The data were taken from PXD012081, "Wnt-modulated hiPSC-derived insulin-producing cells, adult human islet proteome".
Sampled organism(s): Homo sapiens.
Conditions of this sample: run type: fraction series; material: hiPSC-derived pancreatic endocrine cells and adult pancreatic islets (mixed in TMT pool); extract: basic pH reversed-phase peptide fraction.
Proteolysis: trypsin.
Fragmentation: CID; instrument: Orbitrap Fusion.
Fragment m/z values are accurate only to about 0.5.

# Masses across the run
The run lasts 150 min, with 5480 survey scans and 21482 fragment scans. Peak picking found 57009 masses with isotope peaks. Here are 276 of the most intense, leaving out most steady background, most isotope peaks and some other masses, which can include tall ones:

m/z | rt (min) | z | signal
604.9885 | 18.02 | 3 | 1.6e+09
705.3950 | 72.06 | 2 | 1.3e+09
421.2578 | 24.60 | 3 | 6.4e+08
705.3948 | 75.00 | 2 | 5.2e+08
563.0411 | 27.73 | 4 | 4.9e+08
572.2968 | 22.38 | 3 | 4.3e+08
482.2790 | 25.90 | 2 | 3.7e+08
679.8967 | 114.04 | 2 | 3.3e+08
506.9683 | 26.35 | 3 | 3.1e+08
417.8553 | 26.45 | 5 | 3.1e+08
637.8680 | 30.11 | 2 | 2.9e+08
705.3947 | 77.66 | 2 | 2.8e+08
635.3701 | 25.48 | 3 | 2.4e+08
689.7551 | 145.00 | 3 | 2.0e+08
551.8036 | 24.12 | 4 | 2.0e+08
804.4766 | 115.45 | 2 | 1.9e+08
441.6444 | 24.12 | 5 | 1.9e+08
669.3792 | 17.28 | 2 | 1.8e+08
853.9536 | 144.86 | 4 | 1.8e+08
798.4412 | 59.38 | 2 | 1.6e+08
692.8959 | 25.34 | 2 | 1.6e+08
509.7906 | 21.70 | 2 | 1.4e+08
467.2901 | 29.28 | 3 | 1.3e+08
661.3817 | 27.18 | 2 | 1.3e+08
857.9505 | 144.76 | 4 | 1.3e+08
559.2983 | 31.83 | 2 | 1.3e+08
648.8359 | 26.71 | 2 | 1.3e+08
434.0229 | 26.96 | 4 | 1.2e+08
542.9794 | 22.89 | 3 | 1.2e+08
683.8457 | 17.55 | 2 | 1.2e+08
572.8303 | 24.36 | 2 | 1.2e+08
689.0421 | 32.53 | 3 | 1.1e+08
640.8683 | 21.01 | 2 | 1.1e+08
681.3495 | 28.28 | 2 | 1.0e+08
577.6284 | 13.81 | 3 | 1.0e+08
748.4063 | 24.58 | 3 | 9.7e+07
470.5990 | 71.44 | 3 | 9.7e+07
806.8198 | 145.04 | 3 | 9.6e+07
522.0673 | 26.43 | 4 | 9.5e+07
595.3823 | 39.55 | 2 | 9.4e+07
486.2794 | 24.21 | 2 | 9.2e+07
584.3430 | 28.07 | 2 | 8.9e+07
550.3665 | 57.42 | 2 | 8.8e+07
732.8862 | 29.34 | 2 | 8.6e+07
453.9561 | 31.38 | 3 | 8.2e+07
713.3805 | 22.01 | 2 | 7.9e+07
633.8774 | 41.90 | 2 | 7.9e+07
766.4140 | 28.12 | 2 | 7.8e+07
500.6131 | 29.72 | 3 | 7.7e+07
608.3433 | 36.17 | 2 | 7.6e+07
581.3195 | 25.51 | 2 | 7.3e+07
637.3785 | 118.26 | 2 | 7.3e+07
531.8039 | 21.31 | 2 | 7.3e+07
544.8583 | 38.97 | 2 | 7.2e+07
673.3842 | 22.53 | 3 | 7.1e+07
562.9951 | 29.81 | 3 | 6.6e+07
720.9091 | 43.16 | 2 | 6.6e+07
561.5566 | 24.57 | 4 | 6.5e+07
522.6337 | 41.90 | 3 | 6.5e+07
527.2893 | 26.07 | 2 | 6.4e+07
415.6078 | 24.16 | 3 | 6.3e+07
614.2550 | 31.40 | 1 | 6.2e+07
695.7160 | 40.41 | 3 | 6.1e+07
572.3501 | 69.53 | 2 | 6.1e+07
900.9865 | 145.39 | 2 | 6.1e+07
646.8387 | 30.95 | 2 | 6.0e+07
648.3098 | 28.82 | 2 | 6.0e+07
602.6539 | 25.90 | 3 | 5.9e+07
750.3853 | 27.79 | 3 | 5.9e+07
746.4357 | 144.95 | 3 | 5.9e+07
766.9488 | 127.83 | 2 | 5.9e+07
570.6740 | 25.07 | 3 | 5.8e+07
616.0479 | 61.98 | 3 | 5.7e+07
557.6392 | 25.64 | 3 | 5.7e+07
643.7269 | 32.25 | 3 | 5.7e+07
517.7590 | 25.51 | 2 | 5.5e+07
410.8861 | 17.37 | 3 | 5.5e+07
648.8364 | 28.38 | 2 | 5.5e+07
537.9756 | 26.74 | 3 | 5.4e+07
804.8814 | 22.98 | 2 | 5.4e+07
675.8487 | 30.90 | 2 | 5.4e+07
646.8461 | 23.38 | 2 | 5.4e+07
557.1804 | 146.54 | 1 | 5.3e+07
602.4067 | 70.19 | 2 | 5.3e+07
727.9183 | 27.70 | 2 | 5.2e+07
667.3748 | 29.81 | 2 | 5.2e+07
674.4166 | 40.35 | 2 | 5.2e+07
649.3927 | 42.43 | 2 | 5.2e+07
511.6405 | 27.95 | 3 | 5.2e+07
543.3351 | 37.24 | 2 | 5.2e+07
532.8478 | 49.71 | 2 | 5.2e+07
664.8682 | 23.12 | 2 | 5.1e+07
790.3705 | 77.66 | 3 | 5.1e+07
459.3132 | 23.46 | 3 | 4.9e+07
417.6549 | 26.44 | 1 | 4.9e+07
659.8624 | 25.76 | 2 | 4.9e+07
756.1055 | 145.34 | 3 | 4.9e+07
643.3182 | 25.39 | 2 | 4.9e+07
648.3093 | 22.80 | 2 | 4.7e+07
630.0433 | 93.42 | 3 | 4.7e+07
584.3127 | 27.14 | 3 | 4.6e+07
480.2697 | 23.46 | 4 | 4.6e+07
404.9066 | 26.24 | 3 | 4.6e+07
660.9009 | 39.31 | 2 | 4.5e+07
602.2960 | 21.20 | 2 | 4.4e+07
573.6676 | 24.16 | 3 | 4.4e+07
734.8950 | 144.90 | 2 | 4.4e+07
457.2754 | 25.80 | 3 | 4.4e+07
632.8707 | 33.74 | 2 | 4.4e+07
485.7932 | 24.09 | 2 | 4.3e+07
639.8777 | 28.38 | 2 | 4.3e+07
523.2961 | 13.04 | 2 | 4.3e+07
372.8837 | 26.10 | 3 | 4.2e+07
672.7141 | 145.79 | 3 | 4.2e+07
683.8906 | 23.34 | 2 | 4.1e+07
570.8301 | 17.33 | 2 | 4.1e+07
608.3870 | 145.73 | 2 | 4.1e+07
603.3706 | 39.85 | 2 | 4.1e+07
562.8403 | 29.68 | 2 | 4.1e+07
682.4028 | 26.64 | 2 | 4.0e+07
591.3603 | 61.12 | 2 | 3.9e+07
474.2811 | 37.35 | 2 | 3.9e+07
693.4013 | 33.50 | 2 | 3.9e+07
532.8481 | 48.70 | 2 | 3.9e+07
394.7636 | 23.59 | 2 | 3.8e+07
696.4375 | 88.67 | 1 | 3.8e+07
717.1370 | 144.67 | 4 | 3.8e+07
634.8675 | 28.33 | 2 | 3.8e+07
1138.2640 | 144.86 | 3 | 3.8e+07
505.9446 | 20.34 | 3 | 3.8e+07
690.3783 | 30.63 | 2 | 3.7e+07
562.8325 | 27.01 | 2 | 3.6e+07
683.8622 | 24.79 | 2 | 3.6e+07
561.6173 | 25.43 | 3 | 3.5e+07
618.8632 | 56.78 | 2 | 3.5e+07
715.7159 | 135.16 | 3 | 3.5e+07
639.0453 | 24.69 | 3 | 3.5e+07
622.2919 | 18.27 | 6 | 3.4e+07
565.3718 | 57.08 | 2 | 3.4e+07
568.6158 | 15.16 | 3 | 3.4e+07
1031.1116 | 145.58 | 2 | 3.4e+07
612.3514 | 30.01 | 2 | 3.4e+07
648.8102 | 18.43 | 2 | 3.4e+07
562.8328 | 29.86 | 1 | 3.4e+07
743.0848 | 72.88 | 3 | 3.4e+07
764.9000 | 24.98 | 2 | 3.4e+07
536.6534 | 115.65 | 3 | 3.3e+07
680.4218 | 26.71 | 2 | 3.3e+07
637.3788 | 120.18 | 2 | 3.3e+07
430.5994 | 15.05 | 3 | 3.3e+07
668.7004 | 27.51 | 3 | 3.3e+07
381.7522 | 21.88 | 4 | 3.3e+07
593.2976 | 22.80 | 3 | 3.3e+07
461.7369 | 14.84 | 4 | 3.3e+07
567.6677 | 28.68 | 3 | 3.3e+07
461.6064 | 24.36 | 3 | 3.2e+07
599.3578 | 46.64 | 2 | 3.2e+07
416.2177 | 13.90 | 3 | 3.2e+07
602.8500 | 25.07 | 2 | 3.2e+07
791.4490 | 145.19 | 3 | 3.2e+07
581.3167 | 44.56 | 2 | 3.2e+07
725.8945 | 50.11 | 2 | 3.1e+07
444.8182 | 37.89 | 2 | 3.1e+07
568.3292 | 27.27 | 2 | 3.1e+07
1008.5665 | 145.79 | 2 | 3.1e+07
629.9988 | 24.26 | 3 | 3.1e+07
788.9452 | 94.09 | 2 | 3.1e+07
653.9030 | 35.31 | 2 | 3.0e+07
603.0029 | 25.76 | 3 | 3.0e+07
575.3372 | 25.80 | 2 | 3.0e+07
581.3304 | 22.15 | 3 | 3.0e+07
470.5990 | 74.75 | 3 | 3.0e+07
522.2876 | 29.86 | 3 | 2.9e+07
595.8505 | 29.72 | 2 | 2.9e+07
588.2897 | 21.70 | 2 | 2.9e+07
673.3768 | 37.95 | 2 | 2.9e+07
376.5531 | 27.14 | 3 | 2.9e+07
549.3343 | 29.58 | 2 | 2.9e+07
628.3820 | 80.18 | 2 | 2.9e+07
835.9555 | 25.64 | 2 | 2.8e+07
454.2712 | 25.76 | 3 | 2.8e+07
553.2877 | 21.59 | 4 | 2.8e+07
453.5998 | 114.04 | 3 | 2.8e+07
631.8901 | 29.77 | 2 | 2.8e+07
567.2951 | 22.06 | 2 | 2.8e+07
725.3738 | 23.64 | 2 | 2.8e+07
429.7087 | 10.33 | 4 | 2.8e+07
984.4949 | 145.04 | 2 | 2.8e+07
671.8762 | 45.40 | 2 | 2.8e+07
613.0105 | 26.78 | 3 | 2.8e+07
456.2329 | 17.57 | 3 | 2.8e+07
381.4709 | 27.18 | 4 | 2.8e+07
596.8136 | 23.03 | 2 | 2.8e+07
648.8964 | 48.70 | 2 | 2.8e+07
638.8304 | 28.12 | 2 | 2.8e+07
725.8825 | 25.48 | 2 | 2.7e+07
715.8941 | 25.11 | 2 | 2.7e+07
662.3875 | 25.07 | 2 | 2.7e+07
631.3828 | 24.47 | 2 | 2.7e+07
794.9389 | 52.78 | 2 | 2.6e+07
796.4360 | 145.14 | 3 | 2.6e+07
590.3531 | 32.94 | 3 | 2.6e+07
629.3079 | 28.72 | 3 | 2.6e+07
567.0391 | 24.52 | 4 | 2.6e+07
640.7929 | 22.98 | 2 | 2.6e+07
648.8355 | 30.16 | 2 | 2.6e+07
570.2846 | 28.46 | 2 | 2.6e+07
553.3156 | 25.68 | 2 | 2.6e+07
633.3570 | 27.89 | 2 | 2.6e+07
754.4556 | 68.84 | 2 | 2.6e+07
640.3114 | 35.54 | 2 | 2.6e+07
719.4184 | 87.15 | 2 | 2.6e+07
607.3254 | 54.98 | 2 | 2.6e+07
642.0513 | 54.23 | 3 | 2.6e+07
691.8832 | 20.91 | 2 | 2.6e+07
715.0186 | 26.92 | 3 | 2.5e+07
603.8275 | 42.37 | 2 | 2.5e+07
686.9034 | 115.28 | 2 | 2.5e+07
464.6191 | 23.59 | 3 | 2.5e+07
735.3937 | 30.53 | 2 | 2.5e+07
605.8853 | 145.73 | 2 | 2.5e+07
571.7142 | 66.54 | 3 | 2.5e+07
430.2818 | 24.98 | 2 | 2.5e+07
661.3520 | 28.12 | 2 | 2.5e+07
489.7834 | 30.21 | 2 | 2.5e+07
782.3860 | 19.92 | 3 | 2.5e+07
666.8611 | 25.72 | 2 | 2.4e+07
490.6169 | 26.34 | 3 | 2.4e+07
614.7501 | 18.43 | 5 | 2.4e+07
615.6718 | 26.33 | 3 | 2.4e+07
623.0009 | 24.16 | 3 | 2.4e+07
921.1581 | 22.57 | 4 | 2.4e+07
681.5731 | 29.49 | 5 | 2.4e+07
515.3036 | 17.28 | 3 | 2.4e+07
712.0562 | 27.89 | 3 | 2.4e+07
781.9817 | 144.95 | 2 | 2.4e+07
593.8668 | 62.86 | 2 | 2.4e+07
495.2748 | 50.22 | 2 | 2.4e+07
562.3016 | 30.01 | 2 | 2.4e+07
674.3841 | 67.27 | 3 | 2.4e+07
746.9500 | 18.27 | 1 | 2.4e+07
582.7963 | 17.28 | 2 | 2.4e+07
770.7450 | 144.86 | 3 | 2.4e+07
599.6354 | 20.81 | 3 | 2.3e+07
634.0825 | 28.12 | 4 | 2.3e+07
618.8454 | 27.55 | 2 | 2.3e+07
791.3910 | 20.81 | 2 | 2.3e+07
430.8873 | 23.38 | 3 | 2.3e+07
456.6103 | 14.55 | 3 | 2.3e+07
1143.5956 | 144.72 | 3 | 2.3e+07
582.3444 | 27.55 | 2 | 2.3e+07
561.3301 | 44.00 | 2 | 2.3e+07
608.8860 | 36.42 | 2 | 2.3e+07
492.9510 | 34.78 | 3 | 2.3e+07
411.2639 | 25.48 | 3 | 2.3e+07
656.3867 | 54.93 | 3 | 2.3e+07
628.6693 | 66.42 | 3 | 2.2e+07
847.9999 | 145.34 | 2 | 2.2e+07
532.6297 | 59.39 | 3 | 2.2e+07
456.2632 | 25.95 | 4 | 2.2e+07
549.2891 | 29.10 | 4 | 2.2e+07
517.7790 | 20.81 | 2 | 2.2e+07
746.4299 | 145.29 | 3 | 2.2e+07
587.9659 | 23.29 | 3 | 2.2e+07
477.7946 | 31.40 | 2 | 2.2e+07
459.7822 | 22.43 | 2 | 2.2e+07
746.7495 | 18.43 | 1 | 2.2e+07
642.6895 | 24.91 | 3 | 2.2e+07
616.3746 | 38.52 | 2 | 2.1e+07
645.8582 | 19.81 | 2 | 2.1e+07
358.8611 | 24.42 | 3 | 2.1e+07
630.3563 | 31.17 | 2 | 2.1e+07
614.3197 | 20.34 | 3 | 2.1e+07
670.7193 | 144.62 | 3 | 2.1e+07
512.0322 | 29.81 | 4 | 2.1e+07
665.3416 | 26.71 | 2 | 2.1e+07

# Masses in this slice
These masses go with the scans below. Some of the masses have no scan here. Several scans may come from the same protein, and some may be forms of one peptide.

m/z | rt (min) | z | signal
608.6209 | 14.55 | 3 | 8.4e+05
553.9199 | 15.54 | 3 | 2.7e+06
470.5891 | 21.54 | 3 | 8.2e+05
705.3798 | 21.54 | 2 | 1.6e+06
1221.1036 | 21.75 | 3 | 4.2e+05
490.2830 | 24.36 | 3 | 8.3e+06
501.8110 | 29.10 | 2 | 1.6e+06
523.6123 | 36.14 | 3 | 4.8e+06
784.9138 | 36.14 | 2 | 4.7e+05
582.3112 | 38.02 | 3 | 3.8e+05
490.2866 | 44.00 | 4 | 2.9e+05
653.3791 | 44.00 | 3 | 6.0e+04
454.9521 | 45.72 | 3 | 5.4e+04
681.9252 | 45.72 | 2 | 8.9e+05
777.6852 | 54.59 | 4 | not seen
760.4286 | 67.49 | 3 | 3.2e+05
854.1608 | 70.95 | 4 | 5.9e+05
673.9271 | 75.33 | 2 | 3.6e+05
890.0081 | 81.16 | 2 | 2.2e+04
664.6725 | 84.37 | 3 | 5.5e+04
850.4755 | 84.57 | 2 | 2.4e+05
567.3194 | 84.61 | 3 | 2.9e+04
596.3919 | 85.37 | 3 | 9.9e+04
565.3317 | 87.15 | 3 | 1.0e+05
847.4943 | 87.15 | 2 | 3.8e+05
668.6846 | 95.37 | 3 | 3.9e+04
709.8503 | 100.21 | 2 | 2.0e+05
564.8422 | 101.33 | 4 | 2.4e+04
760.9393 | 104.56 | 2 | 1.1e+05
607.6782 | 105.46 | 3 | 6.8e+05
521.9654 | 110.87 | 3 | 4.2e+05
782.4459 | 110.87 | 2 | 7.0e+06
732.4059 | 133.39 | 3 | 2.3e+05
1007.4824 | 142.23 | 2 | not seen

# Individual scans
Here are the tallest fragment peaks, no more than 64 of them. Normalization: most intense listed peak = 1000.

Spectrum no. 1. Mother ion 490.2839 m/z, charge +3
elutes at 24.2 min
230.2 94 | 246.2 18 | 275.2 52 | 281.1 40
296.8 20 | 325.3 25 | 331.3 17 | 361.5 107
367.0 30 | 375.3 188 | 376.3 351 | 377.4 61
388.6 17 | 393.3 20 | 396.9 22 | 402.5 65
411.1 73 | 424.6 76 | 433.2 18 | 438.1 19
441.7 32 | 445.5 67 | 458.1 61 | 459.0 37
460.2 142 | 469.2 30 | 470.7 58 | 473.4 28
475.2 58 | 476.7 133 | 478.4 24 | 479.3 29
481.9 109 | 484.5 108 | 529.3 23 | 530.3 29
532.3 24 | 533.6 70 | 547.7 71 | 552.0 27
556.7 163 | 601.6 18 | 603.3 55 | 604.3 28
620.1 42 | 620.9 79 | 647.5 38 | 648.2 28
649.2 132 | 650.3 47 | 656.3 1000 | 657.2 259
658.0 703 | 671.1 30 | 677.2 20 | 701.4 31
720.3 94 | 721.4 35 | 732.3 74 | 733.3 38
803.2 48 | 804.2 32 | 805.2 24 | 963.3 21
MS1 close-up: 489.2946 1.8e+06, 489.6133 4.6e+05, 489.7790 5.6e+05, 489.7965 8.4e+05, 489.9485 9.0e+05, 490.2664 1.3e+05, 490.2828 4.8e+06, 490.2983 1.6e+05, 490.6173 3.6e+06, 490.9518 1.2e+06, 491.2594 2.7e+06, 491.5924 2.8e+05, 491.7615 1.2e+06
Identified fragments: 376.3 is y1 +K[+229.1629] | 649.2 is y3 +C[+57.0215]I | 720.3 is y4 +A | 393.3 is b1 +[+229.1629]-Y | 375.3 is b4++ +RAE | 532.3 is b2-NH3 | 603.3 is b3-NH3 | 481.9 is b6-H2O++ | 484.5 is precursor-H2O+++ | 377.4 is y1 isotope | 604.3 is b3-NH3 isotope | 650.3 is y3 isotope | 721.4 is y4 isotope
Peptide matches:
1. [+229.1629]-YRAEAC[+57.0215]IK[+229.1629] (prob. 99%)
Source protein: Unconventional myosin-VI (MYO6, Q9UM54)

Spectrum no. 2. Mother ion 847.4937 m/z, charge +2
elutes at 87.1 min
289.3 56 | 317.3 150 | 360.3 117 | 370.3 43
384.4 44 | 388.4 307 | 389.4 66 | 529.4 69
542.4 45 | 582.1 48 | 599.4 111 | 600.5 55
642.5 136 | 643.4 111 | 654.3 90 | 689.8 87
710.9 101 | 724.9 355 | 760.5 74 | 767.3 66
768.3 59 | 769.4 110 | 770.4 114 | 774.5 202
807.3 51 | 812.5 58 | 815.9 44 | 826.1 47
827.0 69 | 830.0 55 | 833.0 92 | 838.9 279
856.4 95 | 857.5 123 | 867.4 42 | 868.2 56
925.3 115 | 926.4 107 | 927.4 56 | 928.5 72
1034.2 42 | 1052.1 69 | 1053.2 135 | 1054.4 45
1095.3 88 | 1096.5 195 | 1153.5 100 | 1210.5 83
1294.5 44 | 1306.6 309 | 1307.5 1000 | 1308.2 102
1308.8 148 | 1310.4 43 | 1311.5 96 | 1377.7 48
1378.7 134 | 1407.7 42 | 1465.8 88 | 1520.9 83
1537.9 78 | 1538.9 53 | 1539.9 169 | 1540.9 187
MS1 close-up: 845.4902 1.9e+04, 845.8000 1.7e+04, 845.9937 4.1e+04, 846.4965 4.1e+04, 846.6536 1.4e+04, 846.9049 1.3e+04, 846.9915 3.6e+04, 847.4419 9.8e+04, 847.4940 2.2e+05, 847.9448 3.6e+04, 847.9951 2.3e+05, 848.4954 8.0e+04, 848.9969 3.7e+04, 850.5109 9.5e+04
Identified fragments: 769.4 is y7 | 856.4 is y8 +S | 1306.6 is y14 | 1377.7 is y15 +A | 689.8 is y15++ | 317.3 is b1 +[+229.1629]-S | 388.4 is b2 +A | 542.4 is b4 +PG | 599.4 is b5 +G | 767.3 is b7 +PA | 925.3 is b9 +AS | 384.4 is y3-NH3 | 370.3 is b2-H2O | 289.3 is a1 | 360.3 is a2 | 654.3 is y14++ or y6-H2O | 389.4 is b2 isotope | 600.5 is b5 isotope
Peptide matches:
1. [+229.1629]-SAPGGPAASPSALLLR (prob. 90%)
Source protein: E3 ubiquitin-protein ligase TRIM71 (TRIM71, Q2Q1W2)

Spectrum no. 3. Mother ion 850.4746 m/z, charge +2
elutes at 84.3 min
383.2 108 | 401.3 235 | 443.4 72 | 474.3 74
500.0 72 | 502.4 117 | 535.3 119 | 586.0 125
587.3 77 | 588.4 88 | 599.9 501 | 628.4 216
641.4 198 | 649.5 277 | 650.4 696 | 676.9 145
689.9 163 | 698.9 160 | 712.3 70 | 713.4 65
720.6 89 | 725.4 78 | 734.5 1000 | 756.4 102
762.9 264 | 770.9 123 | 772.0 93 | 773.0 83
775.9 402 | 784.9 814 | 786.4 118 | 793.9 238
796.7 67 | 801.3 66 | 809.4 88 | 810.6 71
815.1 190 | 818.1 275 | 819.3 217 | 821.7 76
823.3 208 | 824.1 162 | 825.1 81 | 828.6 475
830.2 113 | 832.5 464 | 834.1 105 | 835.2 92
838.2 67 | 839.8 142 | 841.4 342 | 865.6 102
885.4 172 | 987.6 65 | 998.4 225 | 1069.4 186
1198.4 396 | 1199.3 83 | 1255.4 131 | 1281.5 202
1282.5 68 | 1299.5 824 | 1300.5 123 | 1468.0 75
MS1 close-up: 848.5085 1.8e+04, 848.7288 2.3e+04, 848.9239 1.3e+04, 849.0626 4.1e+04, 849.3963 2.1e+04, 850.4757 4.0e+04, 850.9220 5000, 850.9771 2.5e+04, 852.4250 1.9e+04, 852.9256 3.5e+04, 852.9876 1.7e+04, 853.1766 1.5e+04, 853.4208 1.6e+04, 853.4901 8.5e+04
Identified fragments: 401.3 is y4 | 815.1 is y8 | 756.4 is b4 | 885.4 is b5 +E | 998.4 is b6 +I | 1069.4 is b7 +A | 535.3 is b7++ | 1198.4 is b8 +E | 599.9 is b8++ | 1299.5 is b9 +T | 650.4 is b9++ | 698.9 is b10++ +P | 734.5 is b11++ +A | 784.9 is b12++ +T | 1281.5 is b9-H2O | 841.4 is precursor-H2O++ | 1199.3 is b8 isotope | 1300.5 is b9 isotope
Peptide matches:
1. [+229.1629]-QRLEEIAETPATI (prob. 99%)
Source protein: Ras association domain-containing protein 2 (RASSF2, P50749)

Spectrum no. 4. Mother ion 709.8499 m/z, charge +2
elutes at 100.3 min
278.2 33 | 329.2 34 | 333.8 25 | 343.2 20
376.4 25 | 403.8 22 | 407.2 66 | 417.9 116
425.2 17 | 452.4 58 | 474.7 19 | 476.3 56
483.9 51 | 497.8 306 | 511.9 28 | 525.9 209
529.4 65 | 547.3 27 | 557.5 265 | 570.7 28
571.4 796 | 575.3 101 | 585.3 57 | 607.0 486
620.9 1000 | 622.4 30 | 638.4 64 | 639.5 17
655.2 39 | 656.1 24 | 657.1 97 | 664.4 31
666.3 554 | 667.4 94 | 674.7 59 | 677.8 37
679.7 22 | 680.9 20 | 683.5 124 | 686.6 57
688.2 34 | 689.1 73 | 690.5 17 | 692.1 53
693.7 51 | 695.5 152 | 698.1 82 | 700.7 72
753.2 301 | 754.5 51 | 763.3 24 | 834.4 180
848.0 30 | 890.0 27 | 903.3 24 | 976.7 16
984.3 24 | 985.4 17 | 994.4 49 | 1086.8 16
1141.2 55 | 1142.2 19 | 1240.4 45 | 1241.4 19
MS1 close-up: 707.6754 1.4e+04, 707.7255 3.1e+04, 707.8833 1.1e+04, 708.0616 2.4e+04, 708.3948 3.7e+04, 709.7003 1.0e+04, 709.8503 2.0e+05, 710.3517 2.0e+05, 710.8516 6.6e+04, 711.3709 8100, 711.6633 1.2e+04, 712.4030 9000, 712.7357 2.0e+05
Identified fragments: 278.2 is y2 +VC[+57.0215] | 425.2 is y3 +F | 585.3 is y4 +C[+57.0215] | 753.2 is y6 +PA | 343.2 is b1 +[+229.1629]-L | 529.4 is b2 +W | 666.3 is b3 +H | 763.3 is b4 +P | 834.4 is b5 +A | 417.9 is b5++ | 994.4 is b6 +C[+57.0215] | 497.8 is b6++ | 571.4 is b7++ +F | 620.9 is b8++ +V | 407.2 is y3-H2O | 638.4 is a3 | 667.4 is b3 isotope
Peptide matches:
1. [+229.1629]-LWHPAC[+57.0215]FVC[+57.0215] (prob. 99%)
Source protein: Testin (TES, Q9UGI8)

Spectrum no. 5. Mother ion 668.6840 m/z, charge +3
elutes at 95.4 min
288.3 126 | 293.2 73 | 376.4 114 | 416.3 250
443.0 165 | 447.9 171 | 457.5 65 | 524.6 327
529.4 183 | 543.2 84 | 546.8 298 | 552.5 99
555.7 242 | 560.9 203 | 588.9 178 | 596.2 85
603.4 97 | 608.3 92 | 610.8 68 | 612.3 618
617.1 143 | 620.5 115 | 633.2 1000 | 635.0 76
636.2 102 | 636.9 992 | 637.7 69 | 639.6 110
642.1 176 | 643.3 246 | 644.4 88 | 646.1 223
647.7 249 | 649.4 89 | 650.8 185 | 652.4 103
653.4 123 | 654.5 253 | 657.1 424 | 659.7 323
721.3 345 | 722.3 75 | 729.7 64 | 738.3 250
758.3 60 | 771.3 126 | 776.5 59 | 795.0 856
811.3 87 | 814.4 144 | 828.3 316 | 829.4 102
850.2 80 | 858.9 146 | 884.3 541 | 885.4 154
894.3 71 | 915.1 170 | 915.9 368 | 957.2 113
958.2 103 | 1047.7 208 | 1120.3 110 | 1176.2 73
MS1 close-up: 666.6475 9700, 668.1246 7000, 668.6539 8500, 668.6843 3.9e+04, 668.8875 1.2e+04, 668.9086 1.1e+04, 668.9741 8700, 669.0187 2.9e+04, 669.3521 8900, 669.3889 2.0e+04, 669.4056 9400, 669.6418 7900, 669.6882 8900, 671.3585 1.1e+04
Identified fragments: 288.3 is y2 +LR | 416.3 is y3 +Q | 529.4 is y4 +L | 643.3 is y5 +N | 771.3 is y6 +Q | 828.3 is y7 +G | 1120.3 is y9 +YE | 560.9 is y9++ | 608.3 is b3 +[+229.1629]-TYN | 721.3 is b4 +L | 884.3 is b5 +Y | 1047.7 is b6 +Y | 588.9 is b7++ +E | 617.1 is b8++ +G | 738.3 is b10++ +QN | 795.0 is b11++ +L | 858.9 is b12++ +Q | 915.9 is b13++ +L | 644.4 is y5 isotope | 722.3 is b4 isotope | 829.4 is y7 isotope | 885.4 is b5 isotope
Peptide matches:
1. [+229.1629]-TYNLYYEGQNLQLR (prob. 99%)
Source protein: Ras association domain-containing protein 2 (RASSF2, P50749)

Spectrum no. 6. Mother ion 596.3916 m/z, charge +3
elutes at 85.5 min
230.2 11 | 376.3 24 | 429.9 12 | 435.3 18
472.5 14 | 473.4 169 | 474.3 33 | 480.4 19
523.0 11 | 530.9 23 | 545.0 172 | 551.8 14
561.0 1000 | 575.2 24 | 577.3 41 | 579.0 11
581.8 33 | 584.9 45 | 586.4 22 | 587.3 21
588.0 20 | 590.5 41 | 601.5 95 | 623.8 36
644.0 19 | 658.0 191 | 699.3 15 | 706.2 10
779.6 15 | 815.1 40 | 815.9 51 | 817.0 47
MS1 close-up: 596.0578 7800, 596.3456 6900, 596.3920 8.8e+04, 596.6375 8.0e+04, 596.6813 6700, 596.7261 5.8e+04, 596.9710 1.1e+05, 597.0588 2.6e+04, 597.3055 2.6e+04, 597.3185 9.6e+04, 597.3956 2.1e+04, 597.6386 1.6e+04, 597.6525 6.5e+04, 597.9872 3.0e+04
Identified fragments: 376.3 is y1 +K[+229.1629] | 473.4 is y2 +P | 586.4 is y3 +L | 545.0 is b6++ | 601.5 is b7++ +L | 658.0 is b8++ +L | 590.5 is precursor-H2O+++ | 474.3 is y2 isotope
Peptide matches:
1. [+229.1629]-LK[+229.1629]GTTELLPK[+229.1629] (prob. 99%)
Source protein: DNA polymerase subunit gamma-1 (POLG, P54098)

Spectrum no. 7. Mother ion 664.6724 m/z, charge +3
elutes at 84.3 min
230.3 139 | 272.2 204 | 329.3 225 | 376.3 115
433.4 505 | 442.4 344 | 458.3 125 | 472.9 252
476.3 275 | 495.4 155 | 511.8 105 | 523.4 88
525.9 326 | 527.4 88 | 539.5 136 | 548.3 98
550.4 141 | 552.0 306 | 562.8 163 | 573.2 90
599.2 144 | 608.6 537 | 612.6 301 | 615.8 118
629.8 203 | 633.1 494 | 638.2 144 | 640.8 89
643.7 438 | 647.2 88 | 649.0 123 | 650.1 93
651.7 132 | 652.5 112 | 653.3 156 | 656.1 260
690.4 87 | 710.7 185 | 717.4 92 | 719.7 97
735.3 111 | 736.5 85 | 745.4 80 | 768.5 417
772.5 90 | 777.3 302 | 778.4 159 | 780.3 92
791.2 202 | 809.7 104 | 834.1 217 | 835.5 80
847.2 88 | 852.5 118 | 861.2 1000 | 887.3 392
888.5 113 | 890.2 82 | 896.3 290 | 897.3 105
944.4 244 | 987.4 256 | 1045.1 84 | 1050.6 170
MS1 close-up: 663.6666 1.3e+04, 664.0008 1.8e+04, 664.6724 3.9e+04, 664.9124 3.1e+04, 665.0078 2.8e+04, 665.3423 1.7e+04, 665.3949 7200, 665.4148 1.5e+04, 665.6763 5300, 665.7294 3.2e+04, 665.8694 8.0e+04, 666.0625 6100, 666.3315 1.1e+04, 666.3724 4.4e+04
Identified fragments: 272.2 is y2 +PR | 458.3 is y4 +GE | 573.2 is y5 +D | 523.4 is y9++ | 329.3 is b1 +[+229.1629]-V | 735.3 is b5 | 710.7 is b11++ | 861.2 is b14++ +DGE | 717.4 is b5-H2O | 633.1 is b10-H2O++
Peptide matches:
1. [+229.1629]-VASFTVIGYDHDGEPR (prob. 90%)
Source protein: E3 ubiquitin-protein ligase TRIM71 (TRIM71, Q2Q1W2)

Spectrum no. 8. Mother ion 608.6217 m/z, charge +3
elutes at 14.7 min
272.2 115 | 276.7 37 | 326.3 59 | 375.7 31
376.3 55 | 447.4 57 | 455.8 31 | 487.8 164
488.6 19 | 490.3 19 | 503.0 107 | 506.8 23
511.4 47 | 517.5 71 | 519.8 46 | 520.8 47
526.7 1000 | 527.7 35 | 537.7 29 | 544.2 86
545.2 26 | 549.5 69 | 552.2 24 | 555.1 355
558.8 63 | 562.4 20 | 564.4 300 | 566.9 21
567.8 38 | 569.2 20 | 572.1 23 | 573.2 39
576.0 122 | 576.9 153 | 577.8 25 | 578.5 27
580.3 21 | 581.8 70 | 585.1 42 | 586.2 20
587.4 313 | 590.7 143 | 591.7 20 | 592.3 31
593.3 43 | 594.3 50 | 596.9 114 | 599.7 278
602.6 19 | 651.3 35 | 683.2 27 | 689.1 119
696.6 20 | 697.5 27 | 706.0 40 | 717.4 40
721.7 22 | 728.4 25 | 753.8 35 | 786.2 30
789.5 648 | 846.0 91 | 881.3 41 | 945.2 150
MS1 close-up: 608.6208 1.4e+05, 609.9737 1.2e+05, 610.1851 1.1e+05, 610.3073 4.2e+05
Identified fragments: 569.2 is y5 | 786.2 is y7 +GC[+57.0215] | 537.7 is y9++ +C[+57.0215]Q | 587.4 is y10++ +V | 651.3 is b4 | 519.8 is b7++ +VC[+57.0215]Q | 753.8 is b11++ | 503.0 is b11+++ | 789.5 is b12++ +A | 526.7 is b12+++ | 846.0 is b13++ +I | 564.4 is b13+++
Peptide matches:
1. [+229.1629]-NHAVVC[+57.0215]QGC[+57.0215]HNAID (prob. 99%)
Source protein: Testin (TES, Q9UGI8)

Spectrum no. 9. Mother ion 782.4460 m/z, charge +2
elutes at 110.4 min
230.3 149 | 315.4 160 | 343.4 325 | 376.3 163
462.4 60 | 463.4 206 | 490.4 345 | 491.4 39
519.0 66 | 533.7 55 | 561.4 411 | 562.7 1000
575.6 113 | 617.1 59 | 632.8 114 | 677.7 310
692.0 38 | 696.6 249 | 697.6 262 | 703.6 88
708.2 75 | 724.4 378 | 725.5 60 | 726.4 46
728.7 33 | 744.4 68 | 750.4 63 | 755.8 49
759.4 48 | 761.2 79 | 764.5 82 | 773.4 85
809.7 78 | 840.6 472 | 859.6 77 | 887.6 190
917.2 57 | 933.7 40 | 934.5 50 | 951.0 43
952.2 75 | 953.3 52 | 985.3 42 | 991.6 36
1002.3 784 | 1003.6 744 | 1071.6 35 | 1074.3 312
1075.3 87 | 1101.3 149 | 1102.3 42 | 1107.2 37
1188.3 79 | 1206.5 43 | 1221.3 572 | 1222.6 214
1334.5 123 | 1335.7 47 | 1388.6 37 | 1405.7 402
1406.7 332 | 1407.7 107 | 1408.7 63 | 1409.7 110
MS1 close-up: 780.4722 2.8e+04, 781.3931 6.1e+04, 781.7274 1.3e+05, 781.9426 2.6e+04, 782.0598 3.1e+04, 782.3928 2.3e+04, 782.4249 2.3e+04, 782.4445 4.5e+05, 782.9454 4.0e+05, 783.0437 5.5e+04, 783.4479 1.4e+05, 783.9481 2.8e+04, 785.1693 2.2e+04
Identified fragments: 376.3 is y1 +K[+229.1629] | 463.4 is y2 +S | 562.7 is y3 +V | 677.7 is y4 +D | 840.6 is y5 +Y | 1003.6 is y6 +Y | 343.4 is b1 +[+229.1629]-I | 490.4 is b2 +F | 561.4 is b3 +A | 724.4 is b4 +Y | 887.6 is b5 +Y | 315.4 is a1 | 462.4 is a2 | 696.6 is a4 | 859.6 is a5 | 773.4 is precursor-H2O++ | 491.4 is b2 isotope | 725.5 is b4 isotope
Peptide matches:
1. [+229.1629]-IFAYYDVSK[+229.1629] (prob. 99%)
Source protein: Secretagogin (SCGN, O76038)

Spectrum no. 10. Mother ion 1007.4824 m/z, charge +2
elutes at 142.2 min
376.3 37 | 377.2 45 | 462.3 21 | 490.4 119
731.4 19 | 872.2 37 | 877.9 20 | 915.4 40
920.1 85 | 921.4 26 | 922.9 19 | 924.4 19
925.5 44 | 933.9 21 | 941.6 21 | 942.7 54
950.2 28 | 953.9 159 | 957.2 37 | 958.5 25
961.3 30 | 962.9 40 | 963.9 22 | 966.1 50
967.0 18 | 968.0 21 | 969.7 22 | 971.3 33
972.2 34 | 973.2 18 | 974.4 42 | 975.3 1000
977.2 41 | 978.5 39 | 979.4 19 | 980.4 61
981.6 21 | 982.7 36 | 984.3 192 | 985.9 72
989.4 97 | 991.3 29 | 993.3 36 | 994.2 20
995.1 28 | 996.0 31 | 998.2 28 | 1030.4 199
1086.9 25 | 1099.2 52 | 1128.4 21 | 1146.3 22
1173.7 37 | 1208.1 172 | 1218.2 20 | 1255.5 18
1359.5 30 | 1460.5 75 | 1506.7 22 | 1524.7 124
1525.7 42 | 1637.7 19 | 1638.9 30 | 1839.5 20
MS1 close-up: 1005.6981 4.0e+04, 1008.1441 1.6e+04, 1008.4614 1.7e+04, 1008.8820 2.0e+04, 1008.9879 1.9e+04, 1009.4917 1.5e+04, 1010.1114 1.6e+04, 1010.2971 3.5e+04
Identified fragments: 984.3 is y8 | 1099.2 is y9 +N[+0.9840] | 1524.7 is y14 | 377.2 is b1 +[+229.1629]-F | 490.4 is b2 +I | 731.4 is b5 +PGS | 915.4 is b7 +AL | 1030.4 is b8 +N[+0.9840] | 462.3 is a2 | 1525.7 is y14 isotope
Peptide matches:
1. [+229.1629]-FIPGSALN[+0.9840]GMVEM[+15.9949]MDR (prob. 25%)
2. [+229.1629]-FIPGSALN[+0.9840]GMVEMM[+15.9949]DR (prob. 20%)
3. [+229.1629]-FIPGSALN[+0.9840]GM[+15.9949]VEMMDR (prob. 5%)
Source protein: Isoleucine--tRNA ligase, mitochondrial (IARS2, Q9NSE4), if the peptide is right

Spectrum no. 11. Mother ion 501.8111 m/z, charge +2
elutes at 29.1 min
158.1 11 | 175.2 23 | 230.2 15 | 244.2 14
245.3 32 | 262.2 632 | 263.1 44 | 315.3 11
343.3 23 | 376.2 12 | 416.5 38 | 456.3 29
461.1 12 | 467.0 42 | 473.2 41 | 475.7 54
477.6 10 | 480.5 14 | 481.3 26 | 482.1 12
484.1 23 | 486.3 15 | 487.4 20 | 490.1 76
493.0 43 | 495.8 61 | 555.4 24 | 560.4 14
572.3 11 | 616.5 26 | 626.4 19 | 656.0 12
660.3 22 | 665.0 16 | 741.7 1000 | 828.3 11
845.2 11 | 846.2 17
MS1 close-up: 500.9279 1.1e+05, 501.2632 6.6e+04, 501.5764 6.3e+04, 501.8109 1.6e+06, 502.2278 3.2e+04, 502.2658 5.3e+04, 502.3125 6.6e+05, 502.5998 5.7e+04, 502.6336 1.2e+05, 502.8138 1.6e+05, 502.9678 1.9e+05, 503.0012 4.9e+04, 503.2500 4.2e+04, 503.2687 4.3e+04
Identified fragments: 175.2 is y1 +R | 262.2 is y2 +S | 660.3 is y6 | 343.3 is b1 +[+229.1629]-I | 456.3 is b2 +I | 555.4 is b3 +V | 626.4 is b4 +A | 741.7 is b5 +D | 245.3 is y2-NH3 | 493.0 is precursor-H2O++
Peptide matches:
1. [+229.1629]-IIVADSR (prob. 99%)
Source protein: E3 ubiquitin-protein ligase TRIM71 (TRIM71, Q2Q1W2)

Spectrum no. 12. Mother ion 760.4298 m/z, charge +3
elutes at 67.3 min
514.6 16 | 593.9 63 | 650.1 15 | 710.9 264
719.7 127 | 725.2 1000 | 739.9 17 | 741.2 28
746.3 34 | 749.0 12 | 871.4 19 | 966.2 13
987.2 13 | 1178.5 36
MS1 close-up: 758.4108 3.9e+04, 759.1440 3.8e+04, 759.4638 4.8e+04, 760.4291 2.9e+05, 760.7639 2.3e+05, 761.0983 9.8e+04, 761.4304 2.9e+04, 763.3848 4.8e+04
Identified fragments: no assignments
Peptide matches: not identified

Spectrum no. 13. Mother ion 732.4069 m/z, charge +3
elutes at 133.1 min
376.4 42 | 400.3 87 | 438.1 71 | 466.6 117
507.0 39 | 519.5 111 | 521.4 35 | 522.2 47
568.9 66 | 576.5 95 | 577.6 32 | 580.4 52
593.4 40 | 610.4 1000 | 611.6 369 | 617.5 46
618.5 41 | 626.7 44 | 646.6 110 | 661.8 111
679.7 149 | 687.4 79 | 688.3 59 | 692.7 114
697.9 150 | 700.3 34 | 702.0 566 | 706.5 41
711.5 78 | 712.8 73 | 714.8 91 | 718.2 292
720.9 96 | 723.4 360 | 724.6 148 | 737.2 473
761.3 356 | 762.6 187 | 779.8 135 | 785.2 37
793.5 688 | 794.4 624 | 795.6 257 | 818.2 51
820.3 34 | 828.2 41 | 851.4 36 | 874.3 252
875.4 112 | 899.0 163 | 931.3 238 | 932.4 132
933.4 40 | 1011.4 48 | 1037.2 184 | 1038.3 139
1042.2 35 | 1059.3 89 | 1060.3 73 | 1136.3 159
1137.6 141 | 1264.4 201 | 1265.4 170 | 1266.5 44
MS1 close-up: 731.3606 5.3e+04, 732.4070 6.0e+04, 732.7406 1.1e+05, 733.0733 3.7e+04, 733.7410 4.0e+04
Identified fragments: 400.3 is y3 +PQR | 610.4 is y5 +PL | 723.4 is y6 +I | 931.3 is y8 +HA | 466.6 is y8++ | 1059.3 is y9 +Q | 661.8 is y11++ +YV | 718.2 is y12++ +L | 761.3 is b5 | 874.3 is b6 +L | 1037.2 is b7 +Y | 1136.3 is b8 +V | 568.9 is b8++ | 1264.4 is b9 +Q | 737.2 is b11++ +HA | 793.5 is b12++ +I | 692.7 is b10-NH3++ or b10-H2O++ | 611.6 is y5 isotope | 724.6 is y6 isotope | 875.4 is b6 isotope | 932.4 is y8 isotope | 1038.3 is b7 isotope | 1060.3 is y9 isotope | 1265.4 is b9 isotope
Peptide matches:
1. [+229.1629]-DSLTDLYVQHAIPLPQR (prob. 99%)
Source protein: Ashwin (C2orf49, Q9BVC5)

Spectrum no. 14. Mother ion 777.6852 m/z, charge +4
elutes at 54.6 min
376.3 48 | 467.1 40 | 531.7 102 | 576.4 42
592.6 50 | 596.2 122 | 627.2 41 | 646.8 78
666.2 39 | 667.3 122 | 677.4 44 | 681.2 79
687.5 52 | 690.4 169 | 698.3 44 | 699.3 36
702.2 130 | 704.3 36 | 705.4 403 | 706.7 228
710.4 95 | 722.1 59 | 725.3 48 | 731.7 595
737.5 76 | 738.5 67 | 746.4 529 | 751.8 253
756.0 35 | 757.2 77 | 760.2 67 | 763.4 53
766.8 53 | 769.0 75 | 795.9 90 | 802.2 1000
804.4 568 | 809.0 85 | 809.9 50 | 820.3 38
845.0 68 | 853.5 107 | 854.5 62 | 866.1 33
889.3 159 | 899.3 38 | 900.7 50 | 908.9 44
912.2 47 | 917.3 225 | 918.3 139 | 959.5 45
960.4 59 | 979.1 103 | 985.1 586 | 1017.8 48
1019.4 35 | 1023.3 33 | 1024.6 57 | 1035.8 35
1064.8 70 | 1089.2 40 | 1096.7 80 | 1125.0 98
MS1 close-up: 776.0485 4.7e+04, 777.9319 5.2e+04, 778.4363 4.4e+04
Identified fragments: 376.3 is y1 +K[+229.1629] | 576.4 is y3 +VT | 705.4 is y4 +E | 702.2 is y9++ | 751.8 is y10++ +V | 809.0 is y11++ +D | 959.5 is y14++ +TSI | 531.7 is b5++ | 596.2 is b6++ +E | 746.4 is b9++ +TSI | 804.4 is b10++ +D | 853.5 is b11++ +V | 889.3 is b12++ +A | 802.2 is b16+++ | 687.5 is y4-H2O
Peptide matches:
1. [+229.1629]-ESK[+229.1629]EEETSIDVAGK[+229.1629]PN[+0.9840]EVTK[+229.1629] (prob. 98%)
Source protein: Monocarboxylate transporter 1 (SLC16A1, P53985)

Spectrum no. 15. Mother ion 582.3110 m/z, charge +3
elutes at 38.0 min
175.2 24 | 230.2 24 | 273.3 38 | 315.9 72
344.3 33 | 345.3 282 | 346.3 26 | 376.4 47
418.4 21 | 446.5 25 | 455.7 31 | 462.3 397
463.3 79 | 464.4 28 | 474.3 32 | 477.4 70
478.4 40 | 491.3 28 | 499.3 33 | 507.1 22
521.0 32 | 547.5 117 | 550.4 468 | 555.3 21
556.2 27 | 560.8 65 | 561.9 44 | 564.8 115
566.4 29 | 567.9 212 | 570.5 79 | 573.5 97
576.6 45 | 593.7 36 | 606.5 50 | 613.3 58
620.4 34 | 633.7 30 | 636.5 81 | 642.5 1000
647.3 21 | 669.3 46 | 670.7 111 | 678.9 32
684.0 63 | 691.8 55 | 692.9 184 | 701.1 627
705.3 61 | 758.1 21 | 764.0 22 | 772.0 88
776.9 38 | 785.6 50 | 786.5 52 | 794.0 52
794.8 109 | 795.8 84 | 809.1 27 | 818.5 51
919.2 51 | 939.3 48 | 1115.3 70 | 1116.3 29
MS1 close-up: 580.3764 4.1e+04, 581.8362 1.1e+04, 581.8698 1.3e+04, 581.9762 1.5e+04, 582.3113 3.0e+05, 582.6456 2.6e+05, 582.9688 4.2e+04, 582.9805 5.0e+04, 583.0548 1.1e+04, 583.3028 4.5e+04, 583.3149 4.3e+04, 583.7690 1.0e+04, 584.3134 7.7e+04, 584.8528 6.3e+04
Identified fragments: 175.2 is y1 +R | 462.3 is y3 +TW | 705.3 is y5 +QD | 818.5 is y6 +I | 636.5 is y10++ | 701.1 is y11++ +E | 345.3 is b1 +[+229.1629]-D | 474.3 is b2 +E | 521.0 is b7++ | 642.5 is b9++ +QD | 692.9 is b10++ +T | 613.3 is b3-NH3 | 463.3 is y3 isotope
Peptide matches:
1. [+229.1629]-DERPVTIQDTWR (prob. 99%)
Source protein: Platelet-derived growth factor receptor-like protein (PDGFRL, Q15198)

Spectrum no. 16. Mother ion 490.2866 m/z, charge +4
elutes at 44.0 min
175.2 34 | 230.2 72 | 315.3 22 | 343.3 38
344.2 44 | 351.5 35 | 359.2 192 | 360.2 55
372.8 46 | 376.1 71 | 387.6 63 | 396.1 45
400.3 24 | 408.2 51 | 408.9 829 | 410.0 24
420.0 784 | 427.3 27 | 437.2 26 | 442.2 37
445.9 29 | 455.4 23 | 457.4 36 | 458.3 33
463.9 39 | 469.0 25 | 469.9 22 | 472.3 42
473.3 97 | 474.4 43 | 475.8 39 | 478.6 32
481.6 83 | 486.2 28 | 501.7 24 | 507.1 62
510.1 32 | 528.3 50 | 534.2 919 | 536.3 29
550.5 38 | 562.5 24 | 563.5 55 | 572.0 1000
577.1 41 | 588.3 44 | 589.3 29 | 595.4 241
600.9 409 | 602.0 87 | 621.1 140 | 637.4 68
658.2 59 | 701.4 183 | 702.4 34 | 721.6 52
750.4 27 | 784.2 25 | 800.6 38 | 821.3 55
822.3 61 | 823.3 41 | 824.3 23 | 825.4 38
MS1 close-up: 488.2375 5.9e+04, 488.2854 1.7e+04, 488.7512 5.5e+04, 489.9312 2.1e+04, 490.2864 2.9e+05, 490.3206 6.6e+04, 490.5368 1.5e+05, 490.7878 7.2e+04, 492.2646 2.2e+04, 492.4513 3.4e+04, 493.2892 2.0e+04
Identified fragments: 359.2 is y3 +LAR | 588.3 is y5 +ND | 344.2 is b1 +[+229.1629]-N | 534.2 is b10+++ | 595.4 is b12+++ +LA | 408.9 is y7++ or b3++ | 420.0 is y11+++ or b7+++ | 572.0 is y10++ or b6++ | 701.4 is y6 or b2 | 360.2 is y3 isotope
Peptide matches:
1. [+229.1629]-NK[+229.1629]DGRLDLNDLAR (prob. 99%)
Source protein: Secretagogin (SCGN, O76038)

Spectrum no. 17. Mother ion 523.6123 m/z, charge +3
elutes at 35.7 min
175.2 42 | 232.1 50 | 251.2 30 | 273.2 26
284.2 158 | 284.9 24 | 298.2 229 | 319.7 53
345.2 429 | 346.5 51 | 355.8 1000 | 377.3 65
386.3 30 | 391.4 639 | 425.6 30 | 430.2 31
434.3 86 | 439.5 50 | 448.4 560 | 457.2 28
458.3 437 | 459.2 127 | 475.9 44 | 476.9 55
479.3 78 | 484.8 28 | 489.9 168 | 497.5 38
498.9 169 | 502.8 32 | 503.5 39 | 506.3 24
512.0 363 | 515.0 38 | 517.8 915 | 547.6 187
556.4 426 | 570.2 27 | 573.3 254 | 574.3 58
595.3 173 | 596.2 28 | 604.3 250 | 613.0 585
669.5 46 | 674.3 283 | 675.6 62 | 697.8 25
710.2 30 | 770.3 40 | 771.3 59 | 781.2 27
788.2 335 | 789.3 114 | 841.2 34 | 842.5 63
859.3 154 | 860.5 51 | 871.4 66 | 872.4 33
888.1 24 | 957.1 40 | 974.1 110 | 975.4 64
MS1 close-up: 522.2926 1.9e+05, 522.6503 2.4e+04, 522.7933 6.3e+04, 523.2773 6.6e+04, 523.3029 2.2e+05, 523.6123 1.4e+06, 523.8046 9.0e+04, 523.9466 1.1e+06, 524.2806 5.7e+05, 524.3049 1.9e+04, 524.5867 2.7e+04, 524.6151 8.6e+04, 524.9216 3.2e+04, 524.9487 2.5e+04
Identified fragments: 232.1 is y2 +GR | 573.3 is y5 +DLI | 674.3 is y6 +T | 859.3 is y8 +AN | 595.3 is b3 +[+229.1629]-DLH | 298.2 is b3++ | 355.8 is b4++ +D | 391.4 is b5++ +A | 448.4 is b6++ +N | 498.9 is b7++ +T | 697.8 is b11++ | 489.9 is b7-H2O++ | 345.2 is y3 or b1 | 458.3 is y4 or b2 | 556.4 is y10++ or b8++ | 613.0 is y11++ or b9++ | 517.8 is precursor-H2O+++ | 574.3 is y5 isotope | 596.2 is b3 isotope
Peptide matches:
1. [+229.1629]-DLHDANTDLIGR (prob. 99%)
Source protein: Monocarboxylate transporter 1 (SLC16A1, P53985)

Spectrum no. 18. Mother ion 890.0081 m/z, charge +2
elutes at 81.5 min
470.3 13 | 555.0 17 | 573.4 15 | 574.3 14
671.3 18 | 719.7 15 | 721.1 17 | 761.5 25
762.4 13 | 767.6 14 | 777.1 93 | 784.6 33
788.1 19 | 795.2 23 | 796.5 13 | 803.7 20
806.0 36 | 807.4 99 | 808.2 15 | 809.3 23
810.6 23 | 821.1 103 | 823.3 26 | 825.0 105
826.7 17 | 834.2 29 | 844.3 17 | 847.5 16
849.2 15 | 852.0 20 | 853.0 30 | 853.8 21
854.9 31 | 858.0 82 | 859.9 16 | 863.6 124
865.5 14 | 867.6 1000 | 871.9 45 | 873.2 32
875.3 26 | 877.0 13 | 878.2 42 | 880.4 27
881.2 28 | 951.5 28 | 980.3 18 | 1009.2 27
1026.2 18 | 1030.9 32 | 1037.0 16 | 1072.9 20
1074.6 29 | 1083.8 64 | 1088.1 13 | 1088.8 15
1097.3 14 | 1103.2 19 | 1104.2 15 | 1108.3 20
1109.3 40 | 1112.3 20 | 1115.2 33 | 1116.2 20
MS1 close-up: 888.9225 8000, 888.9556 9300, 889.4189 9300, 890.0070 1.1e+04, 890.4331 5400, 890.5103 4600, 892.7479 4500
Identified fragments: no assignments
Peptide matches: unknown

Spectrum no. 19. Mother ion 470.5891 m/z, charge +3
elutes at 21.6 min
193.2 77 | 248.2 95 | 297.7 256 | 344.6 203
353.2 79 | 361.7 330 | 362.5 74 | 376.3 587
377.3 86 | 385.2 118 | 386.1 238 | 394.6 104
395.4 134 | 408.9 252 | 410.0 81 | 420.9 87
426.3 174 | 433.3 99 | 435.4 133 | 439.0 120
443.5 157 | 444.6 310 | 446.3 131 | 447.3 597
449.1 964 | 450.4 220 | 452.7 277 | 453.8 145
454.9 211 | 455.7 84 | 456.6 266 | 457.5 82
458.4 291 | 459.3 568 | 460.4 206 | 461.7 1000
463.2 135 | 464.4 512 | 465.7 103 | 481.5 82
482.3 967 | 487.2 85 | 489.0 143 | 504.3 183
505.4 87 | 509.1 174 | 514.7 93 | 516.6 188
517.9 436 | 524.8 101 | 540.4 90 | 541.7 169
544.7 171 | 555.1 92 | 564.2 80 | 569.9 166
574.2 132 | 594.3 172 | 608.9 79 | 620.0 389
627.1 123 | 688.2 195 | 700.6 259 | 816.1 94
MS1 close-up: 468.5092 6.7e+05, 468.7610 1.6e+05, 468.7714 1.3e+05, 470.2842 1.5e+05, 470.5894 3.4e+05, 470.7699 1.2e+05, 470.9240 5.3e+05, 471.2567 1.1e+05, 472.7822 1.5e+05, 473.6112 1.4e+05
Identified fragments: 376.3 is y1 +K[+229.1629] | 447.3 is y2 +A | 594.3 is y3 +M[+15.9949] | 361.7 is y4++ +Q | 426.3 is y5++ +E | 344.6 is b4++ | 408.9 is b5++ +Q | 482.3 is b6++ +M[+15.9949] | 517.9 is b7++ +A | 377.3 is y1 isotope
Peptide matches:
1. [+229.1629]-MTPEQM[+15.9949]AK[+229.1629] (prob. 99%)
Source protein: Unconventional myosin-VI (MYO6, Q9UM54)

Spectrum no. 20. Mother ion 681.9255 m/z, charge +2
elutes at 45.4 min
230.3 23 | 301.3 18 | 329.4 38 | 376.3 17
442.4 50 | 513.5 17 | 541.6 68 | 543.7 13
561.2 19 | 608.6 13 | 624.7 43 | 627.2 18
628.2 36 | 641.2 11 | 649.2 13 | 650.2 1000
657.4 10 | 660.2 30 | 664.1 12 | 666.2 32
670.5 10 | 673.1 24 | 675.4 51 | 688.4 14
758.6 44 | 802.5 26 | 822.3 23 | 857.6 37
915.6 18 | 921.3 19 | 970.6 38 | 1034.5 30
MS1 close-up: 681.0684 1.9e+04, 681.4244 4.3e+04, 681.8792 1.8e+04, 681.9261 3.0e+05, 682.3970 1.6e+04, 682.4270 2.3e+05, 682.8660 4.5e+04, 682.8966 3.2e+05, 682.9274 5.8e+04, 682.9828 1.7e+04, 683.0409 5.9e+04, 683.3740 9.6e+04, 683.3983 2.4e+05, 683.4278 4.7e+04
Identified fragments: 675.4 is y4 | 822.3 is y5 +M[+15.9949] | 1034.5 is y7 +IV | 442.4 is b2 +[+229.1629]-VI | 688.4 is b4 +VM[+15.9949] | 673.1 is precursor-H2O++
Peptide matches:
1. [+229.1629]-VIVM[+15.9949]PTTK[+229.1629] (prob. 99%)
Source protein: Isoleucine--tRNA ligase, mitochondrial (IARS2, Q9NSE4)

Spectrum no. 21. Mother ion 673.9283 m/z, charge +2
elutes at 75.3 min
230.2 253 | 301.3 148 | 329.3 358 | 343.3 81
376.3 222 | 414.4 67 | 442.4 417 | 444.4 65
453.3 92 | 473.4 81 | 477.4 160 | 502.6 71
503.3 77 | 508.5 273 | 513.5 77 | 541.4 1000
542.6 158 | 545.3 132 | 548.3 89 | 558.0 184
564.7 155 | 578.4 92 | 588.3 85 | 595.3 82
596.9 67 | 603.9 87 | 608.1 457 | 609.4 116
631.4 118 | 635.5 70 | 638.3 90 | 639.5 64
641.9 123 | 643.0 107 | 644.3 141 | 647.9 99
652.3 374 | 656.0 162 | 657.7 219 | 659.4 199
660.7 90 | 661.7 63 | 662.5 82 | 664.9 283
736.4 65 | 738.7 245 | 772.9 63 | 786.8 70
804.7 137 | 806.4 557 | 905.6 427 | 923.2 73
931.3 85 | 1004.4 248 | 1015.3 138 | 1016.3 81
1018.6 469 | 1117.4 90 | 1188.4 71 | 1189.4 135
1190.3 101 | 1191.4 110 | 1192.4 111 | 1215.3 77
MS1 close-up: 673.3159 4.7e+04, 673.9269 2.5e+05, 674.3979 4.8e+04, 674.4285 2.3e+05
Compared with scan 20, the neutral mass is about 15.99 Da lighter. Recurring here: scan 20's b2. Moved by the same mass: scan 20's y5 to 806.4, y7 to 1018.6.
Identified fragments: 376.3 is y1 +K[+229.1629] | 477.4 is y2 +T | 578.4 is y3 +T | 806.4 is y5 +MP | 905.6 is y6 +V | 453.3 is y6++ | 1018.6 is y7 +I | 329.3 is b1 +[+229.1629]-V | 442.4 is b2 +I | 541.4 is b3 +V | 444.4 is y6-H2O++ | 301.3 is a1 | 414.4 is a2 | 513.5 is a3 | 664.9 is precursor-H2O++
Peptide matches:
1. [+229.1629]-VIVMPTTK[+229.1629] (prob. 99%)
Source protein: Isoleucine--tRNA ligase, mitochondrial (IARS2, Q9NSE4)

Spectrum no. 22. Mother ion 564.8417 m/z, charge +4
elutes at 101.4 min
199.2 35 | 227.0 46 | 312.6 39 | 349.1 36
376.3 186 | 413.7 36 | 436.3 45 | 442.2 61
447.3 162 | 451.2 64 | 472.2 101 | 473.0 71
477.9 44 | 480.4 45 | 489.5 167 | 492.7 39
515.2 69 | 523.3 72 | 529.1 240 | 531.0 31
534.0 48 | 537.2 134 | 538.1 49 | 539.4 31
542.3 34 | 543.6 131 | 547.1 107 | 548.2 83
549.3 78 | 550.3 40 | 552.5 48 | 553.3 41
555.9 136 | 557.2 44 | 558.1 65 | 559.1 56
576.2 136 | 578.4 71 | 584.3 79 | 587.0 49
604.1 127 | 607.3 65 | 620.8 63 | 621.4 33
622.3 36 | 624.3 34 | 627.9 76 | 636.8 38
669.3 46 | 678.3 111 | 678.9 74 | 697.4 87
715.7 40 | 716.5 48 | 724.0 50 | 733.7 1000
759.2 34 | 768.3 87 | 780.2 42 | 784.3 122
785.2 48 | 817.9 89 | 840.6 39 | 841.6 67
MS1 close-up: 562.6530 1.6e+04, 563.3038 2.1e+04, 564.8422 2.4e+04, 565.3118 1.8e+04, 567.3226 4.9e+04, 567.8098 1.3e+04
Identified fragments: 376.3 is y1 +K[+229.1629] | 447.3 is y2 +A | 576.2 is y3 +E | 584.3 is b3 +[+229.1629]-QLI | 697.4 is b4 +L | 784.3 is b10++ | 678.3 is b8++ or y8-H2O++
Peptide matches:
1. [+229.1629]-QLILEGK[+229.1629]DPDLEAK[+229.1629] (prob. 99%)
Source protein: Probable ATP-dependent RNA helicase DDX49 (DDX49, Q9Y6V7)

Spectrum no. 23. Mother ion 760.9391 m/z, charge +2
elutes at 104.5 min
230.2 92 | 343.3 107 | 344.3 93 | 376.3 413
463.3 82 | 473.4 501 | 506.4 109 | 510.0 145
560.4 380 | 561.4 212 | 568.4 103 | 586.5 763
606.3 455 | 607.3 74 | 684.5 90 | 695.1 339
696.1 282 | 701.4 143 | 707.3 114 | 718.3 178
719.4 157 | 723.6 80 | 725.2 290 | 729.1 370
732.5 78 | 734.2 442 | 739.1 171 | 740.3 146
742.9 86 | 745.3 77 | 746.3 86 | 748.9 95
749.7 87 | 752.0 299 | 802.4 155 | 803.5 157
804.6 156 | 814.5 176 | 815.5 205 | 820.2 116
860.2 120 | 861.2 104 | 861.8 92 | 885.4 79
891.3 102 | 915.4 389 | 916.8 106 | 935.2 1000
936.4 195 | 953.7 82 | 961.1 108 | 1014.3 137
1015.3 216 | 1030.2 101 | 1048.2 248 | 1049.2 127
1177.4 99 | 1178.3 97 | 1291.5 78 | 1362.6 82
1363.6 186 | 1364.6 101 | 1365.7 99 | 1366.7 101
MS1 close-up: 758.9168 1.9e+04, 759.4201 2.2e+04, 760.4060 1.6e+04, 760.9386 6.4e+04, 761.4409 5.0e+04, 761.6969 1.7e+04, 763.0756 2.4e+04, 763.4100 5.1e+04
Identified fragments: 376.3 is y1 +K[+229.1629] | 473.4 is y2 +P | 586.5 is y3 +L | 701.4 is y4 +D | 814.5 is y5 +L | 915.4 is y6 +T | 606.3 is b3 +[+229.1629]-NFD | 707.3 is b4 +T | 820.2 is b5 +L | 935.2 is b6 +D | 568.4 is y3-H2O | 802.4 is b5-H2O | 803.5 is b5-NH3 | 463.3 is a2 | 752.0 is precursor-H2O++ | 607.3 is b3 isotope | 936.4 is b6 isotope
Peptide matches:
1. [+229.1629]-NFDTLDLPK[+229.1629] (prob. 99%)
Source protein: Splicing regulator ARVCF (ARVCF, O00192)

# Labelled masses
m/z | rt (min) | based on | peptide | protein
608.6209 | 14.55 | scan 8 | [+229.1629]-NHAVVC[+57.0215]QGC[+57.0215]HNAID | TES
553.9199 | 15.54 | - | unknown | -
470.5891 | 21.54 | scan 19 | [+229.1629]-MTPEQM[+15.9949]AK[+229.1629] | MYO6
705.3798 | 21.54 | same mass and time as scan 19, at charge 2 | [+229.1629]-MTPEQM[+15.9949]AK[+229.1629] | MYO6
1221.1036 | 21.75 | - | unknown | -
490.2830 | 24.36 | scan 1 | [+229.1629]-YRAEAC[+57.0215]IK[+229.1629] | MYO6
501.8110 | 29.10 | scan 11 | [+229.1629]-IIVADSR | TRIM71
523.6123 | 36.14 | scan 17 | [+229.1629]-DLHDANTDLIGR | SLC16A1
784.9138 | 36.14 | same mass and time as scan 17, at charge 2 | [+229.1629]-DLHDANTDLIGR | SLC16A1
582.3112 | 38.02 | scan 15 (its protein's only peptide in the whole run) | [+229.1629]-DERPVTIQDTWR | PDGFRL (rests on one peptide)
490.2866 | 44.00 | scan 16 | [+229.1629]-NK[+229.1629]DGRLDLNDLAR | SCGN
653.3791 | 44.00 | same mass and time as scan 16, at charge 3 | [+229.1629]-NK[+229.1629]DGRLDLNDLAR | SCGN
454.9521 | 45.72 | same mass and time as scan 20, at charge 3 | [+229.1629]-VIVM[+15.9949]PTTK[+229.1629] | IARS2
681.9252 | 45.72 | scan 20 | [+229.1629]-VIVM[+15.9949]PTTK[+229.1629] | IARS2
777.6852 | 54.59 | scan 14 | [+229.1629]-ESK[+229.1629]EEETSIDVAGK[+229.1629]PN[+0.9840]EVTK[+229.1629] | SLC16A1
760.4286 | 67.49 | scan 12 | unknown | -
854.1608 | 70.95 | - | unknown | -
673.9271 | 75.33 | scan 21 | [+229.1629]-VIVMPTTK[+229.1629] | IARS2
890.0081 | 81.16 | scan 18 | unknown | -
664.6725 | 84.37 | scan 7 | [+229.1629]-VASFTVIGYDHDGEPR | TRIM71
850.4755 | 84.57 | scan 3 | [+229.1629]-QRLEEIAETPATI | RASSF2
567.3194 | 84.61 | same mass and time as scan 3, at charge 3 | [+229.1629]-QRLEEIAETPATI | RASSF2
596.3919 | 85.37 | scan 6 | [+229.1629]-LK[+229.1629]GTTELLPK[+229.1629] | POLG
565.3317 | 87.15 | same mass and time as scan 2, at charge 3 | [+229.1629]-SAPGGPAASPSALLLR | TRIM71
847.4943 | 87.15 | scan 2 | [+229.1629]-SAPGGPAASPSALLLR | TRIM71
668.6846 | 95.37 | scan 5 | [+229.1629]-TYNLYYEGQNLQLR | RASSF2
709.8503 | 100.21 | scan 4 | [+229.1629]-LWHPAC[+57.0215]FVC[+57.0215] | TES
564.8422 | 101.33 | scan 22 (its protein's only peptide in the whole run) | [+229.1629]-QLILEGK[+229.1629]DPDLEAK[+229.1629] | DDX49 (rests on one peptide)
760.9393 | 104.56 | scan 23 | [+229.1629]-NFDTLDLPK[+229.1629] | ARVCF
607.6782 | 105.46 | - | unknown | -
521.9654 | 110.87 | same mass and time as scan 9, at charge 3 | [+229.1629]-IFAYYDVSK[+229.1629] | SCGN
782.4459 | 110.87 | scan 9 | [+229.1629]-IFAYYDVSK[+229.1629] | SCGN
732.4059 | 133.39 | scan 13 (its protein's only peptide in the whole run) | [+229.1629]-DSLTDLYVQHAIPLPQR | C2orf49 (rests on one peptide)
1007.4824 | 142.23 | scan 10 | [+229.1629]-FIPGSALN[+0.9840]GMVEM[+15.9949]MDR (only a guess) | IARS2, if the peptide is right

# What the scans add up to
- Scans 1 and 19: 2 peptides of Unconventional myosin-VI (MYO6, Q9UM54). These scans cover residues 812-819 and 1053-1060 of its 1294 residues.
- Scans 2, 7 and 11: 3 peptides of E3 ubiquitin-protein ligase TRIM71 (TRIM71, Q2Q1W2). These scans cover residues 179-194, 502-517 and 808-814 of its 868 residues.
- Scans 3 and 5: 2 peptides of Ras association domain-containing protein 2 (RASSF2, P50749). These scans cover residues 29-42 and 314-326 of its 326 residues.
- Scans 4 and 8: 2 peptides of Testin (TES, Q9UGI8). These scans cover residues 260-268 and 356-369 of its 421 residues.
- Scans 9 and 16: 2 peptides of Secretagogin (SCGN, O76038). These scans cover residues 164-176 and 205-213 of its 276 residues.
- Scans 14 and 17: 2 peptides of Monocarboxylate transporter 1 (SLC16A1, P53985). These scans cover residues 225-236 and 460-479 of its 500 residues.